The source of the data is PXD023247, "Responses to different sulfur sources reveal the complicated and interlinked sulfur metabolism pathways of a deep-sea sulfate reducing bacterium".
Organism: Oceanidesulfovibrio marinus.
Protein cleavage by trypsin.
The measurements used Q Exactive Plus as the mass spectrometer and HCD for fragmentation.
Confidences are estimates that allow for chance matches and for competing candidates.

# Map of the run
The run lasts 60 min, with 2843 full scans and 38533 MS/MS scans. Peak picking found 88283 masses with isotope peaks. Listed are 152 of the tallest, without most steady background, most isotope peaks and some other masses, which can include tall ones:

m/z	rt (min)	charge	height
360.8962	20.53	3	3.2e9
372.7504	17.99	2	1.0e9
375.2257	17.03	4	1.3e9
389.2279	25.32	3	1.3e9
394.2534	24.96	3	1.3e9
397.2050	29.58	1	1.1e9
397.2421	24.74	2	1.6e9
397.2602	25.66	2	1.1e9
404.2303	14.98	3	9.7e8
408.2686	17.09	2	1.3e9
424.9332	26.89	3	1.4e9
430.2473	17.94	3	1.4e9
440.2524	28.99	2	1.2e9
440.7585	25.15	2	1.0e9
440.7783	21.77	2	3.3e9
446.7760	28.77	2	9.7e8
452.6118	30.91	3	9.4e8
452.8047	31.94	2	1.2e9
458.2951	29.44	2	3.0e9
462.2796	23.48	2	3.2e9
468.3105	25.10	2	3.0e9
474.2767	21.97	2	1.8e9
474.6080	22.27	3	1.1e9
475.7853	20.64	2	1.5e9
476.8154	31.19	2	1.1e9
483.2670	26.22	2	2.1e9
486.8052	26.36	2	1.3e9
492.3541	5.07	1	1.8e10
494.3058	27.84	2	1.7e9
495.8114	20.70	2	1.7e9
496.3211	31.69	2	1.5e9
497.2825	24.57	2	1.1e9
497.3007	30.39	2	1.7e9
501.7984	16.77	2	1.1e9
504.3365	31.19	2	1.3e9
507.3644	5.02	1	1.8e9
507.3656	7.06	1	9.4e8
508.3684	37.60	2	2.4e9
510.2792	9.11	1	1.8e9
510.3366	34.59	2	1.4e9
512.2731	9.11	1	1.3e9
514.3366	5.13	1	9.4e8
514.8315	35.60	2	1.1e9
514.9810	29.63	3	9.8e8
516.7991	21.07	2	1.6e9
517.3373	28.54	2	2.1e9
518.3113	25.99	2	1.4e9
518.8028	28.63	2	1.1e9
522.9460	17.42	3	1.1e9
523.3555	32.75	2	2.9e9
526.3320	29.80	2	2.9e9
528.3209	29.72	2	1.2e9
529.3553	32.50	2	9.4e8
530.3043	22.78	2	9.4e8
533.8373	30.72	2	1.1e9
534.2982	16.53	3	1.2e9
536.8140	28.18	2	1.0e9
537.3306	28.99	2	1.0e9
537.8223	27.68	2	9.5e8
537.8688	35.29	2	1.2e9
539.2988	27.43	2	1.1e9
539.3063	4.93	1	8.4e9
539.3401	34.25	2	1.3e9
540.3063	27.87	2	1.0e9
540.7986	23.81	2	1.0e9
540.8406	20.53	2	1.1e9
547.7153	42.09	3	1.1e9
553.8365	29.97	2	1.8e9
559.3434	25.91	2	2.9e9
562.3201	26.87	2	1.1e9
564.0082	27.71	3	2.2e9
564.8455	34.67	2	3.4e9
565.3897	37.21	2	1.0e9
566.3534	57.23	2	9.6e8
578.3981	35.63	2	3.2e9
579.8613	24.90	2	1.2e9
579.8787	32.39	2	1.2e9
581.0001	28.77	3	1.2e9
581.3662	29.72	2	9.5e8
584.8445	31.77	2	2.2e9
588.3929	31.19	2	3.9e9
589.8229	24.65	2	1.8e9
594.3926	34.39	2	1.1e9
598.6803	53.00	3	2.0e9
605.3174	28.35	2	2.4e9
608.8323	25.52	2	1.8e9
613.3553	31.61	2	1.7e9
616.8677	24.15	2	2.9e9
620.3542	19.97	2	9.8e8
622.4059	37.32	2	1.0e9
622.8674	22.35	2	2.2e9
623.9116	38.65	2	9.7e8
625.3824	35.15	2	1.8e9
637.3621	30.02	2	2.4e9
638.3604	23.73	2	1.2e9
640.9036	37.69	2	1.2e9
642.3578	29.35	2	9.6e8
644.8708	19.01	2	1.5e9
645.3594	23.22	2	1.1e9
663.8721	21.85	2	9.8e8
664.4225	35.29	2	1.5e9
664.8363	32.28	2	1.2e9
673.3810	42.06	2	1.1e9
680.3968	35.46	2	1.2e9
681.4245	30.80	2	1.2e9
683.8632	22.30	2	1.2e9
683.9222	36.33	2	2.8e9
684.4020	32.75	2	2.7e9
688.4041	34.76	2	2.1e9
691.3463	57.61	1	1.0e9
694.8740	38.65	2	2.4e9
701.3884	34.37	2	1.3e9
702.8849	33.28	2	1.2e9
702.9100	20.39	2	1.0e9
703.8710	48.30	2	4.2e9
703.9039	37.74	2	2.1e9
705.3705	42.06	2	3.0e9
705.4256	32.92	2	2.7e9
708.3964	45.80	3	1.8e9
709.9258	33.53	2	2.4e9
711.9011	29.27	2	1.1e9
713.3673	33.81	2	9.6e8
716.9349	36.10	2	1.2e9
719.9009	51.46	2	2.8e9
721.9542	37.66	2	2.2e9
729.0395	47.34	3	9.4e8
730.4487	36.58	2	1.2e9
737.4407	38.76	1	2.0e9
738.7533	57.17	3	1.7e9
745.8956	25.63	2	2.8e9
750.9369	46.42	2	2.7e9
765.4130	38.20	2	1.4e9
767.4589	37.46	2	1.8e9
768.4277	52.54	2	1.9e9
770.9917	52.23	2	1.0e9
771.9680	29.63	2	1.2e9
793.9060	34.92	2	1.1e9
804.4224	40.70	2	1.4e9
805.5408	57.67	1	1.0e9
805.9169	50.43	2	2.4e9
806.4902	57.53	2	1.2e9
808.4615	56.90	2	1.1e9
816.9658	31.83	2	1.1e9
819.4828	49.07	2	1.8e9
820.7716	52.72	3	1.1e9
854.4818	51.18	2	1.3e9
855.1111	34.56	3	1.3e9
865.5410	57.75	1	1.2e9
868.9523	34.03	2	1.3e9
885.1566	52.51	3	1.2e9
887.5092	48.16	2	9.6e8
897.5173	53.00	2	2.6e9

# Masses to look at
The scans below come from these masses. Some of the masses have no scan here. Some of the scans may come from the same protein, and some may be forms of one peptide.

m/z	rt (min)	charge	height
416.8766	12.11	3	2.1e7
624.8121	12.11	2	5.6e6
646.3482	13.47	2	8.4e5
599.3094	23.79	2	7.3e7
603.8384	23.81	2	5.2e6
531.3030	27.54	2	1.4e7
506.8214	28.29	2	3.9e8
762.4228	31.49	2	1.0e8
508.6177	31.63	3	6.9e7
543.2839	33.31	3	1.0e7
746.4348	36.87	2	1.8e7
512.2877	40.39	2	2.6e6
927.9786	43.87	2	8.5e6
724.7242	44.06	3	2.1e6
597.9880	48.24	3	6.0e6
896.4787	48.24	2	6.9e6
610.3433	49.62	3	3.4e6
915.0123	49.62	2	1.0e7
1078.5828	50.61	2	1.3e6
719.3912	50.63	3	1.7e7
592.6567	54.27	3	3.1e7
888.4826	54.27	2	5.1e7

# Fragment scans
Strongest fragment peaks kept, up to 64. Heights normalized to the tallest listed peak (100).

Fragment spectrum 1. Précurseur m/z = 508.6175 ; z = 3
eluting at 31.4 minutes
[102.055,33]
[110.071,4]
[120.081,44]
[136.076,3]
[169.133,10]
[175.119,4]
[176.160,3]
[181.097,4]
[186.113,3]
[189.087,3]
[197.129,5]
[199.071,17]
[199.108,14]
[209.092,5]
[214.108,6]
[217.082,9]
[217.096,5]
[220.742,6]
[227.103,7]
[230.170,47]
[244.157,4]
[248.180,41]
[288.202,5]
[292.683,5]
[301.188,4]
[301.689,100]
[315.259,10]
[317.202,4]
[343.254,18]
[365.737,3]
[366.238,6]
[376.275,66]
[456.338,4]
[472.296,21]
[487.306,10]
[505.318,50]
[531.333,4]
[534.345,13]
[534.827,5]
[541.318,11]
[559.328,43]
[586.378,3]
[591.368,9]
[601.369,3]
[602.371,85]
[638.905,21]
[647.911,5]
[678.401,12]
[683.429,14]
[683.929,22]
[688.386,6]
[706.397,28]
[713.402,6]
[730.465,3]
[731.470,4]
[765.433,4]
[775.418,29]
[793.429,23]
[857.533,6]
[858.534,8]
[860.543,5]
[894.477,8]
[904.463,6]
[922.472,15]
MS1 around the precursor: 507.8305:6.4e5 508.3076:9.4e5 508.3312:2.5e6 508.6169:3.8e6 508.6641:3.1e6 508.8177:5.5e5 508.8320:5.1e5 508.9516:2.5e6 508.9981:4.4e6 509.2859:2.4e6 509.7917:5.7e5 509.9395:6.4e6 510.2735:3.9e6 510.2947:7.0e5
Fragment ions: {"y1 +K[+229.1629]": 376.275, "y2 +E": 505.318, "y3 +P": 602.371, "y3^2": 301.689, "b1 +[+229.1629]-I": 343.254, "b2 +E": 472.296, "b3 +S": 559.328, "b4 +F": 706.397, "b5 +S": 793.429, "b6 +E": 922.472, "y2-H2O": 487.306, "y2-H2O^2": 244.157, "y3-H2O^2": 292.683, "y4-H2O": 713.402, "b3-H2O": 541.318, "b4-H2O": 688.386, "b5-H2O": 775.418, "b6-H2O": 904.463, "a1": 315.259, "a3": 531.333, "a4": 678.401, "a5": 765.433, "a6": 894.477, "internal ES-CO": 189.087, "internal ES-H2O": 199.071, "internal EP-CO": 199.108, "internal EP-H2O": 209.092, "internal ES": 217.082, "internal EP": 227.103, "imm E": 102.055, "imm F": 120.081, "intact tag": 230.170}
Rank 1: [+229.1629]-IESFSEPEK[+229.1629], probability 99%
Protein: Flavodoxin family protein (E8L03_11345, A0ABX6NFV2)

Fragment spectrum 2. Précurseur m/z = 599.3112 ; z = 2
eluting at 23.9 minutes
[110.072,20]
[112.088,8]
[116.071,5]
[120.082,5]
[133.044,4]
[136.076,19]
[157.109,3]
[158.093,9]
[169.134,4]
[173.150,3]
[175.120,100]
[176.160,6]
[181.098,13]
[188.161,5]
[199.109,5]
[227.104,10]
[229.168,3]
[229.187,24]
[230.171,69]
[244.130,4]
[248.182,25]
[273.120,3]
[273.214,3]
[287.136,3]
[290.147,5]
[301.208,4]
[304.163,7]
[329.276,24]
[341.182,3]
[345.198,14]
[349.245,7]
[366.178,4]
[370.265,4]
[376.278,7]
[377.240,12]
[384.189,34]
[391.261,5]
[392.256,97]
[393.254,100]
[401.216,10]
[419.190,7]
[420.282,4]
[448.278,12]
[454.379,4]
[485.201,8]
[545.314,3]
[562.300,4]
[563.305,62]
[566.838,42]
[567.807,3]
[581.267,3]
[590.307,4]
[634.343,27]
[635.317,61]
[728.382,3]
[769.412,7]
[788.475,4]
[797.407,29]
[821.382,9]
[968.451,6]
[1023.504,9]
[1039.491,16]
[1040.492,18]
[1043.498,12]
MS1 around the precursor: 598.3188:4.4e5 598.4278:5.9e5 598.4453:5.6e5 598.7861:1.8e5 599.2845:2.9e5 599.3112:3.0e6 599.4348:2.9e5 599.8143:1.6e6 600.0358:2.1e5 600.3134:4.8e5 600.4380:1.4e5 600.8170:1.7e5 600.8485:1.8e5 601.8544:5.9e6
Fragment ions: {"y1 +R": 175.120, "y2 +E": 304.163, "y3 +P": 401.216, "y5 +AY": 635.317, "y7 +AD": 821.382, "b1 +[+229.1629]-F": 377.240, "b2 +A": 448.278, "b3 +D": 563.305, "b4 +A": 634.343, "b5 +Y": 797.407, "b7 +PE": 1023.504, "y1-H2O": 157.109, "y1-NH3": 158.093, "y2-NH3": 287.136, "y3-NH3": 384.189, "a1": 349.245, "a2": 420.282, "a5": 769.412, "precursor-H2O^2": 590.307, "internal PE-CO": 199.109, "internal PE": 227.104, "imm R-NH3": 112.088, "imm F": 120.082, "imm Y": 136.076, "intact tag": 230.171}
Rank 1: [+229.1629]-FADAYPER, probability 99%
Protein: 1-deoxy-D-xylulose-5-phosphate synthase (dxs, A0ABX6NLU3)

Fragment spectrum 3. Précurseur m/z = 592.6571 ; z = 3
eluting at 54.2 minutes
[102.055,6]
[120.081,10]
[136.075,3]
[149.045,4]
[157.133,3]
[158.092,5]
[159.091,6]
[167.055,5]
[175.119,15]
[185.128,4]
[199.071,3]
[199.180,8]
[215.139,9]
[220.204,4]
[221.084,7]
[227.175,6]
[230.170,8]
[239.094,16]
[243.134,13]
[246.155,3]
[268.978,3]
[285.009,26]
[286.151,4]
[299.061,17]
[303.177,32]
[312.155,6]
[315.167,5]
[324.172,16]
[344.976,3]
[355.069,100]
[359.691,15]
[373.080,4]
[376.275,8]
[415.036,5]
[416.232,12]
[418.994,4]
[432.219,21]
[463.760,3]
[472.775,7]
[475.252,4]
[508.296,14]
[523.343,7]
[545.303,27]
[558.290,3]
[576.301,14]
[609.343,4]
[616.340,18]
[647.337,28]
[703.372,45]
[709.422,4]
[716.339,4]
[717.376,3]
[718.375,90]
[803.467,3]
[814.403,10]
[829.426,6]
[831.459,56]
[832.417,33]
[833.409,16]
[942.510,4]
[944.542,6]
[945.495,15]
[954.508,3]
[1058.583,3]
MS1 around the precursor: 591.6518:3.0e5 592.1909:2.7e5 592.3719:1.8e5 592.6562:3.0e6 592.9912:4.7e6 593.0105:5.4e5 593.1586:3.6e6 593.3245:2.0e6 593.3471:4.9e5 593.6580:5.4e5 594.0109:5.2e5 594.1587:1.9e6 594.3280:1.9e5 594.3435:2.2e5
Fragment ions: {"y1 +R": 175.119, "y2 +A": 246.155, "y3 +G": 303.177, "y4 +E": 432.219, "y5 +L": 545.303, "y6 +A": 616.340, "y7 +S": 703.372, "y8 +E": 832.417, "y9 +L": 945.495, "y10 +L": 1058.583, "b2 +[+229.1629]-MN": 475.252, "b3 +T": 576.301, "b4 +A": 647.337, "b5 +A": 718.375, "b6 +L": 831.459, "b7 +L": 944.542, "y1-NH3": 158.092, "y3-NH3": 286.151, "y8-H2O": 814.403, "b3-H2O": 558.290, "a6": 803.467, "internal AL-CO": 157.133, "internal AL": 185.128, "internal LL-CO": 199.180, "internal LE-CO": 215.139, "internal LL": 227.175, "internal LE": 243.134, "imm E": 102.055, "intact tag": 230.170}
Rank 1: [+229.1629]-MNTAALLESALEGAR, probability 99%
Protein: Flavodoxin family protein (E8L03_11345, A0ABX6NFV2)

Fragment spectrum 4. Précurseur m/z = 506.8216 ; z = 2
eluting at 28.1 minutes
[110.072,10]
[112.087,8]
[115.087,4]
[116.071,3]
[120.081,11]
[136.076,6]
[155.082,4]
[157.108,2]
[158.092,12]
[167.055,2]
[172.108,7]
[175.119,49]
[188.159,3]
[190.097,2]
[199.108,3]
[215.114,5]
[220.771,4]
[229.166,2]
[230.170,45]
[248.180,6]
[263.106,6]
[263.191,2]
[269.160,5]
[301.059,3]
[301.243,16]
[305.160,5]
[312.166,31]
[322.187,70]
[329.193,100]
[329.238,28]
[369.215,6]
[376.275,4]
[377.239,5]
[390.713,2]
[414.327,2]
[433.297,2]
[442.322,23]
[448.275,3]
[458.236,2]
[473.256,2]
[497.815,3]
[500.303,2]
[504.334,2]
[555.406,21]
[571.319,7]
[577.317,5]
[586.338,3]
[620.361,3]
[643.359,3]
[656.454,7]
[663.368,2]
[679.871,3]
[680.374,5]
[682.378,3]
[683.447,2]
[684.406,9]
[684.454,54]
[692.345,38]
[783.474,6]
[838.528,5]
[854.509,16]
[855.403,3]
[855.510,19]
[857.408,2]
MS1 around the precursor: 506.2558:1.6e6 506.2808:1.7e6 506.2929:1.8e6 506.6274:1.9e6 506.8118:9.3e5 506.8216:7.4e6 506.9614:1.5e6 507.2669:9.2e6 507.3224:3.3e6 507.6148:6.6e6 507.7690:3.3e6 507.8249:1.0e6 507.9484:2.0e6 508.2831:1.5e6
Fragment ions: {"y1 +R": 175.119, "y3 +PG": 329.193, "y4 +E": 458.236, "y5 +L": 571.319, "y6 +I": 684.406, "b1 +[+229.1629]-V": 329.238, "b2 +I": 442.322, "b3 +L": 555.406, "b4 +E": 684.454, "b6 +PG": 838.528, "y1-H2O": 157.108, "y1-NH3": 158.092, "y2-NH3": 215.114, "y3-NH3": 312.166, "a1": 301.243, "a2": 414.327, "a4": 656.454, "precursor-H2O^2": 497.815, "internal PG": 155.082, "imm R-NH3": 112.087, "intact tag": 230.170}
Rank 1: [+229.1629]-VILEPGR, probability 98%
Protein: Diaminopimelate decarboxylase (lysA, A0ABX6NBZ9)

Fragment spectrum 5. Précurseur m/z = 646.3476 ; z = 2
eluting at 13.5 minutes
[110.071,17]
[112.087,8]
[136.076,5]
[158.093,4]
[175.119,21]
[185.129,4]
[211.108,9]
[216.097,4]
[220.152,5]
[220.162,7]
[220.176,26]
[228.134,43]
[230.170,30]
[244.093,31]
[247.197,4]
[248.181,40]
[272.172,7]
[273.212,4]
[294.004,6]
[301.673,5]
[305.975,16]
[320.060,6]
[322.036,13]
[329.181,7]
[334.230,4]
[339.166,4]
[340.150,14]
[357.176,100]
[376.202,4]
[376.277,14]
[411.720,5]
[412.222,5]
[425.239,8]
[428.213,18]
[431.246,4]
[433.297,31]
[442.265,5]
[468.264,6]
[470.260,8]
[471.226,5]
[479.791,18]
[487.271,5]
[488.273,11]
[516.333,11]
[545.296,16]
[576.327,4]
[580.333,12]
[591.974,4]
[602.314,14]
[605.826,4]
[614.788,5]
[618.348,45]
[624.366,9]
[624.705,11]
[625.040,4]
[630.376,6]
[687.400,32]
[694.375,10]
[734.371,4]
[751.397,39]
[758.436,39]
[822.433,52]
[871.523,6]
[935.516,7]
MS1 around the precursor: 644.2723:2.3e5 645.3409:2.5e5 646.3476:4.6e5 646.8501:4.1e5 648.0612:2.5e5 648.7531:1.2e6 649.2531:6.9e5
Fragment ions: {"y1 +K[+229.1629]": 376.277, "y2 +G": 433.297, "y3 +M[+15.9949]": 580.333, "y4 +N": 694.375, "y5 +G": 751.397, "y5^2": 376.202, "y6 +A": 822.433, "y6^2": 411.720, "y7 +I": 935.516, "y7^2": 468.264, "b2 +IN": 228.134, "b3 +E": 357.176, "b4 +I": 470.260, "y3-CH4SO": 516.333, "y4-CH4SO": 630.376, "y5-CH4SO": 687.400, "y5-NH3": 734.371, "y6-CH4SO": 758.436, "y7-CH4SO": 871.523, "b2-NH3": 211.108, "b3-H2O": 339.166, "b3-NH3": 340.150, "a3": 329.181, "a4": 442.265, "internal NEIA": 428.213, "intact tag": 230.170, "y6^2 13C": 412.222}
Rank 1: INEIAGNM[+15.9949]GK[+229.1629], probability 99%
Protein: Diaminopimelate decarboxylase (lysA, A0ABX6NBZ9)

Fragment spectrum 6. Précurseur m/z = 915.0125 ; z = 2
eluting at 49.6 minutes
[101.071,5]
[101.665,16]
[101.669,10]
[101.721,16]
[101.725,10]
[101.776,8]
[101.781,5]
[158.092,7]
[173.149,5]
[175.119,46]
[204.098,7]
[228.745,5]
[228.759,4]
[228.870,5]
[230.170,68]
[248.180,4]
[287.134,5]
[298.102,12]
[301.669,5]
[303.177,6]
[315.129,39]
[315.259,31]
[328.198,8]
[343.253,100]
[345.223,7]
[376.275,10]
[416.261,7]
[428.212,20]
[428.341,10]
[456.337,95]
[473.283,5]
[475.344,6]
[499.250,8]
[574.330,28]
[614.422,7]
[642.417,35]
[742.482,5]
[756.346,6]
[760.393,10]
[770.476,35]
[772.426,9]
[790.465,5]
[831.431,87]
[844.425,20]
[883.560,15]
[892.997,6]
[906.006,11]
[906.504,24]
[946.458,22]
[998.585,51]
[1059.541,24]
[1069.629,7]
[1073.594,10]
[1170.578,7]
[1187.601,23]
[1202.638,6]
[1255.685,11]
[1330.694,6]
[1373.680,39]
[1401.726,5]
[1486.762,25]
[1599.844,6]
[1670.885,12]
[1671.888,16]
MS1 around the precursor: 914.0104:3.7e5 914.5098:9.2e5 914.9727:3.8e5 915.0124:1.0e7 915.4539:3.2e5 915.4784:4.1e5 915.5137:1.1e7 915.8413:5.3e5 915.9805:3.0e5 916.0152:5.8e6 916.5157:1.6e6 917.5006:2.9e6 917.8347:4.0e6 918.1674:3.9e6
Fragment ions: {"y1 +R": 175.119, "y3 +GI": 345.223, "y4 +Q": 473.283, "y5 +T": 574.330, "y7 +GE": 760.393, "y8 +A": 831.431, "y9 +D": 946.458, "y10 +I": 1059.541, "y11 +Q": 1187.601, "y12 +W": 1373.680, "y13 +L": 1486.762, "b1 +[+229.1629]-L": 343.253, "b2 +L": 456.337, "b3 +W": 642.417, "b4 +Q": 770.476, "b5 +I": 883.560, "b6 +D": 998.585, "b7 +A": 1069.629, "b9 +GE": 1255.685, "y1-NH3": 158.092, "y3-NH3": 328.198, "y11-NH3": 1170.578, "a1": 315.259, "a2": 428.341, "a3": 614.422, "a4": 742.482, "precursor-H2O^2": 906.006, "internal TQG": 287.134, "internal QIDA": 428.212, "imm Q": 101.071, "intact tag": 230.170}
Rank 1: [+229.1629]-LLWQIDAGETQGIR, probability 99%
Protein: DNA polymerase III subunit delta (E8L03_06665, A0ABX6NDE8)

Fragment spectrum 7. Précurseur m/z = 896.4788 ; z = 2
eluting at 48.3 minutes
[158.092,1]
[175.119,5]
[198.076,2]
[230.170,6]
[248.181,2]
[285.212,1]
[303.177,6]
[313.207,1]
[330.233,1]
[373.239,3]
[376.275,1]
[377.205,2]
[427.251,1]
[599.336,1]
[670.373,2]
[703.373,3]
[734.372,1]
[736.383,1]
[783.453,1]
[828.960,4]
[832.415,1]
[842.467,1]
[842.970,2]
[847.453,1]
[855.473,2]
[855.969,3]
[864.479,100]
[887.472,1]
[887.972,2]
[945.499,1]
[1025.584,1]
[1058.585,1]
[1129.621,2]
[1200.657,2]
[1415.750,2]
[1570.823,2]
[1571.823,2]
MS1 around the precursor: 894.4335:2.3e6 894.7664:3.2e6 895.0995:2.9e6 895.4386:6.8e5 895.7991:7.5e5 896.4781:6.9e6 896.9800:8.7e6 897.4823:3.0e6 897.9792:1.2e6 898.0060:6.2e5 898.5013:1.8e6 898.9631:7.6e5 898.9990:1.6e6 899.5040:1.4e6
Against scan 3, the neutral mass is about 15.99 Da heavier. The peaks in common include that scan's y1, y3, y7, y8, y9 and y10. Moved by the same mass: scan 3's b5 to 734.372, b6 to 847.453.
Fragment ions: {"y1 +R": 175.119, "y3 +GA": 303.177, "y7": 703.373, "y8 +E": 832.415, "y9 +L": 945.499, "y10 +L": 1058.585, "y11 +A": 1129.621, "y12 +A": 1200.657, "y14 +NT": 1415.750, "b1 +[+229.1629]-M[+15.9949]": 377.205, "b5": 734.372, "b6 +L": 847.453, "y1-NH3": 158.092, "b2-CH4SO": 427.251, "b4-CH4SO": 599.336, "b5-CH4SO": 670.373, "b6-CH4SO": 783.453, "b8-CH4SO": 1025.584, "precursor-CH4SO^2": 864.479, "precursor-H2O^2": 887.472, "precursor-NH3^2": 887.972, "intact tag": 230.170}
Rank 1: [+229.1629]-M[+15.9949]NTAALLESALEGAR, probability 99%
Protein: Flavodoxin family protein (E8L03_11345, A0ABX6NFV2)

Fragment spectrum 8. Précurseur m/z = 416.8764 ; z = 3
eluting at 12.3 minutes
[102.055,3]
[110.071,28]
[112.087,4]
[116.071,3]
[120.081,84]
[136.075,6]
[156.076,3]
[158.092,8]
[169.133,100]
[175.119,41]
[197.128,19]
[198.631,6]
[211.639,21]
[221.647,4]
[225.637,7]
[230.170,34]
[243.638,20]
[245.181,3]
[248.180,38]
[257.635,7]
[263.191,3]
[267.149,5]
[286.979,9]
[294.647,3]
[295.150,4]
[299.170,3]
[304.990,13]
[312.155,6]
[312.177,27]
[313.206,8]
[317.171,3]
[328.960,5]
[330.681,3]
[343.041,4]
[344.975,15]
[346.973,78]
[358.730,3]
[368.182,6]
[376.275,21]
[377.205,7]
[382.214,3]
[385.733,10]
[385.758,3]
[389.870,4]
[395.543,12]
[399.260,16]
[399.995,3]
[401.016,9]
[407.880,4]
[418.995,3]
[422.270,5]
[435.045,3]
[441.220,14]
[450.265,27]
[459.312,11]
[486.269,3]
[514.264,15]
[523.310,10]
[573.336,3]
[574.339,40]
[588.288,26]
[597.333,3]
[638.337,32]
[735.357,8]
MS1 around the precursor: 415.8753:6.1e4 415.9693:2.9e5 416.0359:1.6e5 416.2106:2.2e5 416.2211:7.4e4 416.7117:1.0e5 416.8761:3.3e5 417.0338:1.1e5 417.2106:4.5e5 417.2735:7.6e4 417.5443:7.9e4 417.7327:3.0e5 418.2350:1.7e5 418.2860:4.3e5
Fragment ions: {"y1 +R": 175.119, "y2 +H": 312.177, "y3 +E": 441.220, "y4 +F": 588.288, "y4^2": 294.647, "y5 +F": 735.357, "y5^2": 368.182, "b1 +[+229.1629]-M[+15.9949]": 377.205, "b2 +H": 514.264, "b2^2": 257.635, "y1-NH3": 158.092, "y2-NH3": 295.150, "b2-CH4SO": 450.265, "b3-CH4SO": 597.333, "a2": 486.269, "precursor-CH4SO^3": 395.543, "imm E": 102.055, "imm H": 110.071, "imm R-NH3": 112.087, "imm F": 120.081, "intact tag": 230.170}
Rank 1: [+229.1629]-M[+15.9949]HFFEHR, probability 99%
Protein: Diaminopimelate decarboxylase (lysA, A0ABX6NBZ9)

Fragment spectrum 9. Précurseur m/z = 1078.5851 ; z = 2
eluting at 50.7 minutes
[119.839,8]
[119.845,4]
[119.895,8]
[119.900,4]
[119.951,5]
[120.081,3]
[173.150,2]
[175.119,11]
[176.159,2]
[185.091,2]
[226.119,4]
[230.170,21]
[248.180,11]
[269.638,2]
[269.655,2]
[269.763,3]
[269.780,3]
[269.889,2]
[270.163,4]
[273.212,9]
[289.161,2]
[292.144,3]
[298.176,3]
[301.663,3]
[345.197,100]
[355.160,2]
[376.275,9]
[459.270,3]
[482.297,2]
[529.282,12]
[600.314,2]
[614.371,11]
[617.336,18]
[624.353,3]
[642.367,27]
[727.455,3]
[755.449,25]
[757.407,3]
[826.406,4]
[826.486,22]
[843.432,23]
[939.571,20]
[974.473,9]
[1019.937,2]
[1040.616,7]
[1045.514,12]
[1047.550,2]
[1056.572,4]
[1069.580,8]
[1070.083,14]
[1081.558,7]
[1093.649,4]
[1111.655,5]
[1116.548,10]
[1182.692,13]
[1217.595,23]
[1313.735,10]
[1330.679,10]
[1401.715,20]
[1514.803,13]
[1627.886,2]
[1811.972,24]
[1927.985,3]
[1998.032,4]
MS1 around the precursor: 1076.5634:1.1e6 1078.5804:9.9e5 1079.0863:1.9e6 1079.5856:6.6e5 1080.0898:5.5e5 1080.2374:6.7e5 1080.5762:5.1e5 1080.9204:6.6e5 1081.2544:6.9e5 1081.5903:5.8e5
Fragment ions: {"y1 +R": 175.119, "y2 +N": 289.161, "y4 +GL": 459.270, "y6 +GT": 617.336, "y8 +PE": 843.432, "y9 +M": 974.473, "y10 +A": 1045.514, "y11 +A": 1116.548, "y12 +T": 1217.595, "y13 +I": 1330.679, "y14 +A": 1401.715, "y15 +I": 1514.803, "y16 +I": 1627.886, "y18 +PS": 1811.972, "b1 +[+229.1629]-D": 345.197, "b3 +PS": 529.282, "b4 +I": 642.367, "b5 +I": 755.449, "b6 +A": 826.486, "b7 +I": 939.571, "b8 +T": 1040.616, "b9 +A": 1111.655, "b10 +A": 1182.692, "b11 +M": 1313.735, "y6-NH3": 600.314, "y8-NH3": 826.406, "b4-H2O": 624.353, "b9-H2O": 1093.649, "a4": 614.371, "a5": 727.455, "precursor-H2O^2": 1069.580, "internal PS": 185.091, "internal PSI": 298.176, "internal PSIIA": 482.297, "intact tag": 230.170, "precursor-H2O^2 13C": 1070.083}
Rank 1: [+229.1629]-DPSIIAITAAMPEGTGLNR, probability 99%
Protein: 1-deoxy-D-xylulose-5-phosphate synthase (dxs, A0ABX6NLU3)

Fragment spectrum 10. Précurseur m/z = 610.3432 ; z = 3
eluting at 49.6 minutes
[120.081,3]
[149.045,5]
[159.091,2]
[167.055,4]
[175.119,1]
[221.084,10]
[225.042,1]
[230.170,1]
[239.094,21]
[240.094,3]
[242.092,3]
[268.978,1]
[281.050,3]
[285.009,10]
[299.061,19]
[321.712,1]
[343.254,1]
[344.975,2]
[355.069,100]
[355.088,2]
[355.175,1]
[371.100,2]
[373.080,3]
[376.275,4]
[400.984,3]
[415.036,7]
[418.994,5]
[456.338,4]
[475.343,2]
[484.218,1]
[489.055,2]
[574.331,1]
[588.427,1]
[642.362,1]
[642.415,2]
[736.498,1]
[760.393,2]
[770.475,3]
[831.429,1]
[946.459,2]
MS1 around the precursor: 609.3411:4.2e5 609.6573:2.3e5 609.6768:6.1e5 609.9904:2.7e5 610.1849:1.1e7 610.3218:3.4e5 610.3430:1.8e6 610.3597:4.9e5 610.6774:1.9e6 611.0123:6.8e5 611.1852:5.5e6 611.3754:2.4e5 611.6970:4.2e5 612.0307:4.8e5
The same neutral mass as scan 6, in a different charge state and at about the same time. The peaks in common include scan 6's b2, b3, b4, y1, y5, y7, y8 and y9.
Fragment ions: {"y1 +R": 175.119, "y5": 574.331, "y7 +GE": 760.393, "y8 +A": 831.429, "y9 +D": 946.459, "b1 +[+229.1629]-L": 343.254, "b2 +L": 456.338, "b3 +W": 642.415, "b4 +Q": 770.475, "imm W": 159.091, "intact tag": 230.170}
Rank 1: [+229.1629]-LLWQIDAGETQGIR, probability 90%
Protein: DNA polymerase III subunit delta (E8L03_06665, A0ABX6NDE8)

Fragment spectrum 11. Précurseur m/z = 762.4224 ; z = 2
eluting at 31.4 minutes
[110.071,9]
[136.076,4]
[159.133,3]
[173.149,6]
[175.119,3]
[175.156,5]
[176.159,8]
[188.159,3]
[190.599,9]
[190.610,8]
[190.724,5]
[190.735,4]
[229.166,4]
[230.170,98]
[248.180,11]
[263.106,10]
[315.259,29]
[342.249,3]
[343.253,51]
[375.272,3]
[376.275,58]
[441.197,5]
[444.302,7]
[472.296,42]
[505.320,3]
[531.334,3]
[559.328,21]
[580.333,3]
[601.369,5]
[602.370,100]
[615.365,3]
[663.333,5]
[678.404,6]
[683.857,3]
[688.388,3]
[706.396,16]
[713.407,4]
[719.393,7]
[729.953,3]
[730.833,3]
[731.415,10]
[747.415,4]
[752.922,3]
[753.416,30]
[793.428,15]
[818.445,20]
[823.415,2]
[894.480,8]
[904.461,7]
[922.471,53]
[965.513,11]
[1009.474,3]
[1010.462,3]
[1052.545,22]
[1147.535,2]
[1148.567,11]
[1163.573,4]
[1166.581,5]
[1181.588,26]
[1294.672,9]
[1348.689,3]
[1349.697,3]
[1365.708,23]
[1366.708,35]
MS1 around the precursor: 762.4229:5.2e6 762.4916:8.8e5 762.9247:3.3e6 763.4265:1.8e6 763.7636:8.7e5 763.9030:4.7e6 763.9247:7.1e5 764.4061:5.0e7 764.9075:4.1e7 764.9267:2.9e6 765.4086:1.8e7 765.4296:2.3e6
Same neutral mass as scan 1, in a different charge state and at about the same time. Recurring here: scan 1's b2, b3, b4, b5, b6, y1, y2 and y3.
Fragment ions: {"y1 +K[+229.1629]": 376.275, "y2 +E": 505.320, "y3 +P": 602.370, "y4 +E": 731.415, "y5 +S": 818.445, "y6 +F": 965.513, "y7 +S": 1052.545, "y8 +E": 1181.588, "b1 +[+229.1629]-I": 343.253, "b2 +E": 472.296, "b3 +S": 559.328, "b4 +F": 706.396, "b5 +S": 793.428, "b6 +E": 922.471, "b8 +PE": 1148.567, "y4-H2O": 713.407, "y8-H2O": 1163.573, "b4-H2O": 688.388, "b6-H2O": 904.461, "a1": 315.259, "a2": 444.302, "a3": 531.334, "a4": 678.404, "a6": 894.480, "precursor-H2O^2": 753.416, "intact tag": 230.170}
Rank 1: [+229.1629]-IESFSEPEK[+229.1629], probability 99%
Protein: Flavodoxin family protein (E8L03_11345, A0ABX6NFV2)

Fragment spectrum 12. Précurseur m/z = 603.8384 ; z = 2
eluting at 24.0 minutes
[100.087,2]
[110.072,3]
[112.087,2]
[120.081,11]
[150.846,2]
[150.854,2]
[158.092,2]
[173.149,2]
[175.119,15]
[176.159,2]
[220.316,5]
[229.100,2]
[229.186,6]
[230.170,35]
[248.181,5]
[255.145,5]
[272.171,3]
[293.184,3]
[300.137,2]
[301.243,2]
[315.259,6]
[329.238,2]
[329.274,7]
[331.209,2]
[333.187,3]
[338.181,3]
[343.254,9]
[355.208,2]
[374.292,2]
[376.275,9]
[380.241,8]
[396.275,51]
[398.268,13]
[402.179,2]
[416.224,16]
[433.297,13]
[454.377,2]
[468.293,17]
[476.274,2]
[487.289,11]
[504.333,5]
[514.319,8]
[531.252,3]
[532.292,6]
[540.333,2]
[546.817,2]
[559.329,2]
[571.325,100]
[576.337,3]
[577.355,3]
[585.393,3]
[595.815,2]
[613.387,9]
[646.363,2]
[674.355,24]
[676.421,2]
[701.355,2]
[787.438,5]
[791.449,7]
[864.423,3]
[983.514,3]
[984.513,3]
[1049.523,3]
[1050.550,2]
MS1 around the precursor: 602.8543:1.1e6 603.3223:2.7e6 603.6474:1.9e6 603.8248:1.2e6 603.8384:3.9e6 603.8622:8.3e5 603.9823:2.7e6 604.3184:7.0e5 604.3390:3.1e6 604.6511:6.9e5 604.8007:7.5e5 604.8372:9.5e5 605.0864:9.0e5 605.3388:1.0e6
Fragment ions: {"y1 +R": 175.119, "y2 +P": 272.171, "y4 +GS": 416.224, "y5 +N[+0.9840]": 531.252, "y7 +AV": 701.355, "y8 +Y": 864.423, "b1 +[+229.1629]-I": 343.254, "b3 +YA": 577.355, "b4 +V": 676.421, "b5 +N[+0.9840]": 791.449, "y1-NH3": 158.092, "y2-NH3": 255.145, "a1": 315.259, "imm R-NH3": 112.087, "intact tag": 230.170}
Rank 1: [+229.1629]-IYAVN[+0.9840]GSPR, probability 99%
Protein: Flavodoxin family protein (E8L03_11345, A0ABX6NFV2)

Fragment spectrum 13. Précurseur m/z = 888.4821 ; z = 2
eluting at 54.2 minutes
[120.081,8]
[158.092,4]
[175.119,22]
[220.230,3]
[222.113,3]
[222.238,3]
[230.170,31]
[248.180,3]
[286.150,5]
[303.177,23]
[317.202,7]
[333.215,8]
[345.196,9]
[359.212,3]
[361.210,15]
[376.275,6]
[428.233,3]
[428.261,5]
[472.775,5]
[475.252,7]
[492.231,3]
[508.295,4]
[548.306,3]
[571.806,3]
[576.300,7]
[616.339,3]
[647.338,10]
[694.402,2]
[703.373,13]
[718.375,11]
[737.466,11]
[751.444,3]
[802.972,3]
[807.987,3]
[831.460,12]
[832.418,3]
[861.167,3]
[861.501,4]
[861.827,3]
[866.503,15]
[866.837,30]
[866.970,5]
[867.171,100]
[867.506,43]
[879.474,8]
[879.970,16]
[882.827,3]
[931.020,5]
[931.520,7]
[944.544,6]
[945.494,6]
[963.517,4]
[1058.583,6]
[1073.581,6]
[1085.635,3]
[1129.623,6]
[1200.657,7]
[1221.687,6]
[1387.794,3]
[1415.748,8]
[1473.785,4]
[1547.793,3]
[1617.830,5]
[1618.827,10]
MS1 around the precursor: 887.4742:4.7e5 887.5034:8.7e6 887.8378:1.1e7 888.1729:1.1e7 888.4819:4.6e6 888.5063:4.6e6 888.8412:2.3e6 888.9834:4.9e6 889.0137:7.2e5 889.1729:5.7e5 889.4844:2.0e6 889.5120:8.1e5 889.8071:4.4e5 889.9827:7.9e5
Same neutral mass as scan 3, at another charge and at about the same time. Shared peaks include scan 3's b7, y1, y3, y6, y7, y8, y9 and y10.
Fragment ions: {"y1 +R": 175.119, "y3 +GA": 303.177, "y6 +ALE": 616.339, "y7 +S": 703.373, "y8 +E": 832.418, "y9 +L": 945.494, "y10 +L": 1058.583, "y11 +A": 1129.623, "y12 +A": 1200.657, "y14 +NT": 1415.748, "b1 +[+229.1629]-M": 361.210, "b2 +N": 475.252, "b3 +T": 576.300, "b4 +A": 647.338, "b5 +A": 718.375, "b6 +L": 831.460, "b7 +L": 944.544, "b8 +E": 1073.581, "b12": 1473.785, "y1-NH3": 158.092, "y3-NH3": 286.150, "a1": 333.215, "a3": 548.306, "precursor-H2O^2": 879.474, "precursor-NH3^2": 879.970, "intact tag": 230.170}
Rank 1: [+229.1629]-MNTAALLESALEGAR, probability 99%
Protein: Flavodoxin family protein (E8L03_11345, A0ABX6NFV2)

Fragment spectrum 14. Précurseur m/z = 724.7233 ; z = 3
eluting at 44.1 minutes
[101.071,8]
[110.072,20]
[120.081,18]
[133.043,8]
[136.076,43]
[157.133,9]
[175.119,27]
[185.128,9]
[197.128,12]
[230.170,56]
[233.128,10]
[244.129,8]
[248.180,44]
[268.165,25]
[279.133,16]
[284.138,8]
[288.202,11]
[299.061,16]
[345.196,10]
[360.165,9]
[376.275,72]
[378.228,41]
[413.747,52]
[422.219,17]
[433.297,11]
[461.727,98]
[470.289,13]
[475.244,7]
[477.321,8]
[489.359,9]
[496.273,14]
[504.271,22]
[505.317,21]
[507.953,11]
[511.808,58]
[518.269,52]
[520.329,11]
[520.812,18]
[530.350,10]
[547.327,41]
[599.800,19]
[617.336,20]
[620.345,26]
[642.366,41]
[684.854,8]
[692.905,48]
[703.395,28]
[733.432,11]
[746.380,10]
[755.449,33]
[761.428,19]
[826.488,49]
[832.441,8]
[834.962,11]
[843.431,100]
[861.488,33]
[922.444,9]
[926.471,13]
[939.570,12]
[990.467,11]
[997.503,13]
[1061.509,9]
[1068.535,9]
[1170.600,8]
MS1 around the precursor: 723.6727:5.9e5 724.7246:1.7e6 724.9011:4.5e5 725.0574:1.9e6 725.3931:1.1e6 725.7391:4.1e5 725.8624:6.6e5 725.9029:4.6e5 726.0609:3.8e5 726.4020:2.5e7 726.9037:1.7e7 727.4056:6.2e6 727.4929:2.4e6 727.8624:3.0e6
Compared with scan 9, this peptide measures about 15.99 Da heavier. Recurring here: scan 9's b1, b4, b5, b6, b7, y1, y6 and y8. Shifted by that mass: that scan's y9 to 990.467, y10 to 1061.509.
Fragment ions: {"y1 +R": 175.119, "y6": 617.336, "y7 +E": 746.380, "y8 +P": 843.431, "y8^2": 422.219, "y9 +M[+15.9949]": 990.467, "y10 +A": 1061.509, "b1 +[+229.1629]-D": 345.196, "b4 +PSI": 642.366, "b5 +I": 755.449, "b6 +A": 826.488, "b7 +I": 939.570, "y9-CH4SO": 926.471, "y10-CH4SO": 997.503, "internal TAA": 244.129, "intact tag": 230.170}
Rank 1: [+229.1629]-DPSIIAITAAM[+15.9949]PEGTGLNR, probability 99%
Protein: 1-deoxy-D-xylulose-5-phosphate synthase (dxs, A0ABX6NLU3)

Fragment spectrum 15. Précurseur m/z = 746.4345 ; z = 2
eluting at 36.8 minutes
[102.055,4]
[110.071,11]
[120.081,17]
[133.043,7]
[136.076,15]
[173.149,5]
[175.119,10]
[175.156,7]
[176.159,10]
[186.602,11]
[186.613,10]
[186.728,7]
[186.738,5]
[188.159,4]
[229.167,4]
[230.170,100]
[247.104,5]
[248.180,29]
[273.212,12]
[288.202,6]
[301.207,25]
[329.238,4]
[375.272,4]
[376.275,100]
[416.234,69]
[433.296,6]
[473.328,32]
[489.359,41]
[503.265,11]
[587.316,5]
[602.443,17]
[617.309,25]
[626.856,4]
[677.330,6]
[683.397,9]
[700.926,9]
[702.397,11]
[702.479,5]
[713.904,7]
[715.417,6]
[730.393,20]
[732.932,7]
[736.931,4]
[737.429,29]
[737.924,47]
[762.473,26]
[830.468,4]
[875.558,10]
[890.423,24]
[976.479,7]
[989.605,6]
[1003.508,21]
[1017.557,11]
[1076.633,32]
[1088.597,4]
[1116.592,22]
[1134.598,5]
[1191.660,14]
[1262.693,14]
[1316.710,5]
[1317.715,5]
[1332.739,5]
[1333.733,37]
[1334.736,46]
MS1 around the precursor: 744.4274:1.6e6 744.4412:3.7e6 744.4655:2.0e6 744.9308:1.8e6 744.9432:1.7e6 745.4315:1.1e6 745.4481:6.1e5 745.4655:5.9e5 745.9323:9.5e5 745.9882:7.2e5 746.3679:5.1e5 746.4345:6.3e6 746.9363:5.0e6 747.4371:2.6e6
Fragment ions: {"y1 +K[+229.1629]": 376.275, "y2 +L": 489.359, "y3 +I": 602.443, "y4 +C[+57.0215]": 762.473, "y5 +L": 875.558, "y6 +N": 989.605, "y7 +S": 1076.633, "y8 +N[+0.9840]": 1191.660, "b1 +[+229.1629]-A": 301.207, "b2 +N[+0.9840]": 416.234, "b3 +S": 503.265, "b4 +N": 617.309, "b5 +L": 730.393, "b6 +C[+57.0215]": 890.423, "b7 +I": 1003.508, "b8 +L": 1116.592, "a1": 273.212, "a5": 702.397, "a8": 1088.597, "precursor-H2O^2": 737.429, "precursor-NH3^2": 737.924, "imm C(cam)": 133.043, "intact tag": 230.170}
Rank 1: [+229.1629]-AN[+0.9840]SNLC[+57.0215]ILK[+229.1629], probability 99%
Protein: Diaminopimelate decarboxylase (lysA, A0ABX6NBZ9)

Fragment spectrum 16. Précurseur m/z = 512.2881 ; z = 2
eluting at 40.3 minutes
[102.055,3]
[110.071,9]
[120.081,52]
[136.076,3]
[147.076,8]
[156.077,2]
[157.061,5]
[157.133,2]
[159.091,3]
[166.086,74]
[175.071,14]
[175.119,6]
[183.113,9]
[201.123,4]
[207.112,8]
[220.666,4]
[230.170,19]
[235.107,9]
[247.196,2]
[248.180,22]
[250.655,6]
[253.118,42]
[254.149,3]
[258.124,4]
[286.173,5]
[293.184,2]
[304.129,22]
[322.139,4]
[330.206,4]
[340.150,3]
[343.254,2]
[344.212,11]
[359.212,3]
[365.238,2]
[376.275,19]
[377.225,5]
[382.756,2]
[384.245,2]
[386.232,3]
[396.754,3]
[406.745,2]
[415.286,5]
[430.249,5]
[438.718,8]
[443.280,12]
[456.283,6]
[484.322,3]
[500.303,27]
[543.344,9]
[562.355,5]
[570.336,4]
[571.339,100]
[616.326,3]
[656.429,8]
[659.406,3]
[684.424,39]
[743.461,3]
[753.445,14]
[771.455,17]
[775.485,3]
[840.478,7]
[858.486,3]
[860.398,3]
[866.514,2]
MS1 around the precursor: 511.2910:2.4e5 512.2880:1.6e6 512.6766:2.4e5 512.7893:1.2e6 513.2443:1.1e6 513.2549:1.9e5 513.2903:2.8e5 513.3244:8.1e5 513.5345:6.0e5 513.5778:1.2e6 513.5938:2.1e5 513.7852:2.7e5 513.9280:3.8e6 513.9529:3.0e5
Fragment ions: {"y1 +F": 166.086, "y2 +S": 253.118, "y3 +S": 340.150, "b1 +[+229.1629]-N": 344.212, "b2 +V": 443.280, "b3 +G": 500.303, "b4 +A": 571.339, "b5 +L": 684.424, "b6 +S": 771.455, "b7 +S": 858.486, "y2-H2O": 235.107, "y3-H2O": 322.139, "b6-H2O": 753.445, "b7-H2O": 840.478, "a2": 415.286, "a4": 543.344, "a5": 656.429, "a6": 743.461, "internal SS-CO": 147.076, "internal SS-H2O": 157.061, "internal SS": 175.071, "internal LS-H2O": 183.113, "internal LS": 201.123, "imm F": 120.081, "intact tag": 230.170}
Rank 1: [+229.1629]-NVGALSSF, probability 99%
Protein: 1-deoxy-D-xylulose-5-phosphate synthase (dxs, A0ABX6NLU3)

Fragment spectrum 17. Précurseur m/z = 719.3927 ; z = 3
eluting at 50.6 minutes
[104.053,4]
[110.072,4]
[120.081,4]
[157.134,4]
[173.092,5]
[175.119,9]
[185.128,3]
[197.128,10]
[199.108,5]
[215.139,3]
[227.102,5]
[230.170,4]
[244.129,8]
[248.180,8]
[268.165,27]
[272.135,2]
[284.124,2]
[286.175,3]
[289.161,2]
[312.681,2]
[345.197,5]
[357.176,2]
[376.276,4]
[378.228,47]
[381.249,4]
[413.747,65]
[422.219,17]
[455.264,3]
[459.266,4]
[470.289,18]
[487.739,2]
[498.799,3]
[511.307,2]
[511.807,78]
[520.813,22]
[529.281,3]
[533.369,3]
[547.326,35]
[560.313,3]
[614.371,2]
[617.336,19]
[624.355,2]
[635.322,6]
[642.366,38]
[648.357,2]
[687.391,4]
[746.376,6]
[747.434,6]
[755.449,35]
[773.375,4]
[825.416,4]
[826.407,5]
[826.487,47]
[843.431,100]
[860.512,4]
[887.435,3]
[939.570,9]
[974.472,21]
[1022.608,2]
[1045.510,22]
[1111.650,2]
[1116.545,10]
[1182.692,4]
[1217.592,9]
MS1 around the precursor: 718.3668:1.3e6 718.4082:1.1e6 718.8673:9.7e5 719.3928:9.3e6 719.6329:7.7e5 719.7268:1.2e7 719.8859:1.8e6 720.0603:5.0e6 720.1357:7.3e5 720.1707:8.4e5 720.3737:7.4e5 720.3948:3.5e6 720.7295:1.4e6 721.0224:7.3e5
The same neutral mass as scan 9, at another charge and at about the same time. Recurring here: that scan's y2, y4, y6, y8, y9, y10, y11 and y12.
Fragment ions: {"y1 +R": 175.119, "y2 +N": 289.161, "y4 +GL": 459.266, "y5 +T": 560.313, "y6 +G": 617.336, "y7 +E": 746.376, "y8 +P": 843.431, "y8^2": 422.219, "y9 +M": 974.472, "y9^2": 487.739, "y10 +A": 1045.510, "y11 +A": 1116.545, "y12 +T": 1217.592, "b1 +[+229.1629]-D": 345.197, "b3 +PS": 529.281, "b4 +I": 642.366, "b5 +I": 755.449, "b6 +A": 826.487, "b7 +I": 939.570, "b9 +TA": 1111.650, "b10 +A": 1182.692, "y2-NH3": 272.135, "y8-H2O": 825.416, "y8-NH3": 826.407, "b4-H2O": 624.355, "b8-H2O": 1022.608, "a4": 614.371, "internal IA-CO": 157.134, "internal TA": 173.092, "internal IA": 185.128, "internal IT-H2O": 197.128, "internal PE-CO": 199.108, "internal IT": 215.139, "internal PE": 227.102, "internal TAA": 244.129, "internal AIT-H2O": 268.165, "internal PEG": 284.124, "internal AIT": 286.175, "imm M": 104.053, "intact tag": 230.170}
Rank 1: [+229.1629]-DPSIIAITAAMPEGTGLNR, probability 99%
Protein: 1-deoxy-D-xylulose-5-phosphate synthase (dxs, A0ABX6NLU3)

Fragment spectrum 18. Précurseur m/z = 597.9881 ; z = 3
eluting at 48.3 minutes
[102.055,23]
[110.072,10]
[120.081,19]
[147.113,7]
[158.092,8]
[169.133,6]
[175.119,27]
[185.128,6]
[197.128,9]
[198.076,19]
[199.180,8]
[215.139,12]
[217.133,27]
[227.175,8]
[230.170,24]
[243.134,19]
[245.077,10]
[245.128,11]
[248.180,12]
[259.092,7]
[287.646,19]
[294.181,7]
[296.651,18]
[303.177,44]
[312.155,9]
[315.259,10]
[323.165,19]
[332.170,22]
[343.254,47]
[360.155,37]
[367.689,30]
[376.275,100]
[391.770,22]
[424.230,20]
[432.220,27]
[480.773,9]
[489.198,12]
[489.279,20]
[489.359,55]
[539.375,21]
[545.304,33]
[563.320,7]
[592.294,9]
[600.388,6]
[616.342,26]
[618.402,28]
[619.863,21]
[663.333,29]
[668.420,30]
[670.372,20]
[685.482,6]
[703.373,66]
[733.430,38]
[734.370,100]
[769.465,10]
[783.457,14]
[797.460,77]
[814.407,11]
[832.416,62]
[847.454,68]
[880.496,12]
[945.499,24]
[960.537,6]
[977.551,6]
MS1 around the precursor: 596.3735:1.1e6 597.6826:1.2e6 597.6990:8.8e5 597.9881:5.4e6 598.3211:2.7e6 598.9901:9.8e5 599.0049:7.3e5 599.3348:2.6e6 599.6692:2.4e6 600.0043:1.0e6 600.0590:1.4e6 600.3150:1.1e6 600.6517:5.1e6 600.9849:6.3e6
The same neutral mass as scan 7, at another charge and at about the same time. The peaks in common include that scan's b5, b6, y1, y3, y7, y8 and y9.
Fragment ions: {"y1 +R": 175.119, "y3 +GA": 303.177, "y4 +E": 432.220, "y5 +L": 545.304, "y6 +A": 616.342, "y7 +S": 703.373, "y8 +E": 832.416, "y9 +L": 945.499, "b3 +[+229.1629]-M[+15.9949]NT": 592.294, "b4 +A": 663.333, "b5 +A": 734.370, "b6 +L": 847.454, "b7 +L": 960.537, "y1-NH3": 158.092, "y8-H2O": 814.407, "b5-CH4SO": 670.372, "b6-CH4SO": 783.457, "imm E": 102.055, "intact tag": 230.170}
Rank 1: [+229.1629]-M[+15.9949]NTAALLESALEGAR, probability 99%
Protein: Flavodoxin family protein (E8L03_11345, A0ABX6NFV2)

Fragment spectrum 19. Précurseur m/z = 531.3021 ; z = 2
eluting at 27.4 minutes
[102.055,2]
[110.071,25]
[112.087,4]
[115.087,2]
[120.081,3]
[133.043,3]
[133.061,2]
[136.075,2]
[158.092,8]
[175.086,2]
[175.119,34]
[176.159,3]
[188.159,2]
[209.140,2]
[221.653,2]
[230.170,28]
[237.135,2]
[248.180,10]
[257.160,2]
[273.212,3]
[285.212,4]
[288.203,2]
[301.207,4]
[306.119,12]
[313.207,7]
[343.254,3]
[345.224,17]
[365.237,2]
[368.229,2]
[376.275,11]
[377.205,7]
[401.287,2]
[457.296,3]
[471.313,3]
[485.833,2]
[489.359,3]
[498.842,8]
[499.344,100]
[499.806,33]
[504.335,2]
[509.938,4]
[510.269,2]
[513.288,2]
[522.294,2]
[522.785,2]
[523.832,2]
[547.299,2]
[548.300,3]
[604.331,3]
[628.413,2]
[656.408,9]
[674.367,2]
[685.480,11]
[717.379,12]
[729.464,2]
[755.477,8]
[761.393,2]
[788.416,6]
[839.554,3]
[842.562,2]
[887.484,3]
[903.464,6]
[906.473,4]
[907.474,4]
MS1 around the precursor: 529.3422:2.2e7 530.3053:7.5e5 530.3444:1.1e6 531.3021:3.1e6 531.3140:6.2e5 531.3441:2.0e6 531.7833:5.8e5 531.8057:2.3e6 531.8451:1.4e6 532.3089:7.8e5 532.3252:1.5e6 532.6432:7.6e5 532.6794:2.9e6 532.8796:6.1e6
Fragment ions: {"y1 +R": 175.119, "y3 +AV": 345.224, "y7": 761.393, "b1 +[+229.1629]-A": 301.207, "b3 +GI": 471.313, "b5 +MD": 717.379, "b6 +A": 788.416, "b7 +V": 887.484, "y1-NH3": 158.092, "y2-NH3": 257.160, "a1": 273.212, "precursor-H2O^2": 522.294, "precursor-NH3^2": 522.785, "imm R-NH3": 112.087, "intact tag": 230.170}
Rank 1: [+229.1629]-AGIMDAVR, probability 65%
Protein: 1-deoxy-D-xylulose-5-phosphate synthase (dxs, A0ABX6NLU3), if the peptide is right

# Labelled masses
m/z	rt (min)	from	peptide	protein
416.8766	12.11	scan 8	[+229.1629]-M[+15.9949]HFFEHR	lysA
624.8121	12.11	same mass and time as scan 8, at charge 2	[+229.1629]-M[+15.9949]HFFEHR	lysA
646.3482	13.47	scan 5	INEIAGNM[+15.9949]GK[+229.1629]	lysA
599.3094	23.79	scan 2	[+229.1629]-FADAYPER	dxs
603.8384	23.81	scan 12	[+229.1629]-IYAVN[+0.9840]GSPR	Flavodoxin family protein (A0ABX6NFV2)
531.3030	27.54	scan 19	[+229.1629]-AGIMDAVR (uncertain)	dxs, if the peptide is right
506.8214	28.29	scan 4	[+229.1629]-VILEPGR	lysA
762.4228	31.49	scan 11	[+229.1629]-IESFSEPEK[+229.1629]	Flavodoxin family protein (A0ABX6NFV2)
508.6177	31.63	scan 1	[+229.1629]-IESFSEPEK[+229.1629]	Flavodoxin family protein (A0ABX6NFV2)
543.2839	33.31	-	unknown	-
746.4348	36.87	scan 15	[+229.1629]-AN[+0.9840]SNLC[+57.0215]ILK[+229.1629]	lysA
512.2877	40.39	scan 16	[+229.1629]-NVGALSSF	dxs
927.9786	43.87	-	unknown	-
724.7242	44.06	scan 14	[+229.1629]-DPSIIAITAAM[+15.9949]PEGTGLNR	dxs
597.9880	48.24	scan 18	[+229.1629]-M[+15.9949]NTAALLESALEGAR	Flavodoxin family protein (A0ABX6NFV2)
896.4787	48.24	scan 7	[+229.1629]-M[+15.9949]NTAALLESALEGAR	Flavodoxin family protein (A0ABX6NFV2)
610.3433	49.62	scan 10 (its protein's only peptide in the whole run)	[+229.1629]-LLWQIDAGETQGIR	DNA polymerase III subunit delta (A0ABX6NDE8) (rests on one peptide)
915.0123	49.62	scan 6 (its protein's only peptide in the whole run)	[+229.1629]-LLWQIDAGETQGIR	DNA polymerase III subunit delta (A0ABX6NDE8) (rests on one peptide)
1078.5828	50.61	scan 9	[+229.1629]-DPSIIAITAAMPEGTGLNR	dxs
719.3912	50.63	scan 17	[+229.1629]-DPSIIAITAAMPEGTGLNR	dxs
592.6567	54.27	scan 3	[+229.1629]-MNTAALLESALEGAR	Flavodoxin family protein (A0ABX6NFV2)
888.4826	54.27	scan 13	[+229.1629]-MNTAALLESALEGAR	Flavodoxin family protein (A0ABX6NFV2)

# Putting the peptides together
- Scans 1, 3, 7, 11, 12, 13 and 18: 3 peptides of Flavodoxin family protein (E8L03_11345, A0ABX6NFV2). These scans cover residues 3-11, 14-28 and 184-192 of its 216 residues.
- Scans 2, 9, 14, 16 and 17: 3 peptides of 1-deoxy-D-xylulose-5-phosphate synthase (dxs, A0ABX6NLU3). These scans cover residues 183-190 and 339-365 of its 633 residues. Scan 19 may belong here too.
- Scans 4, 5, 8 and 15: 4 peptides of Diaminopimelate decarboxylase (lysA, A0ABX6NBZ9). These scans cover residues 1-7, 61-69, 133-142 and 270-276 of its 418 residues.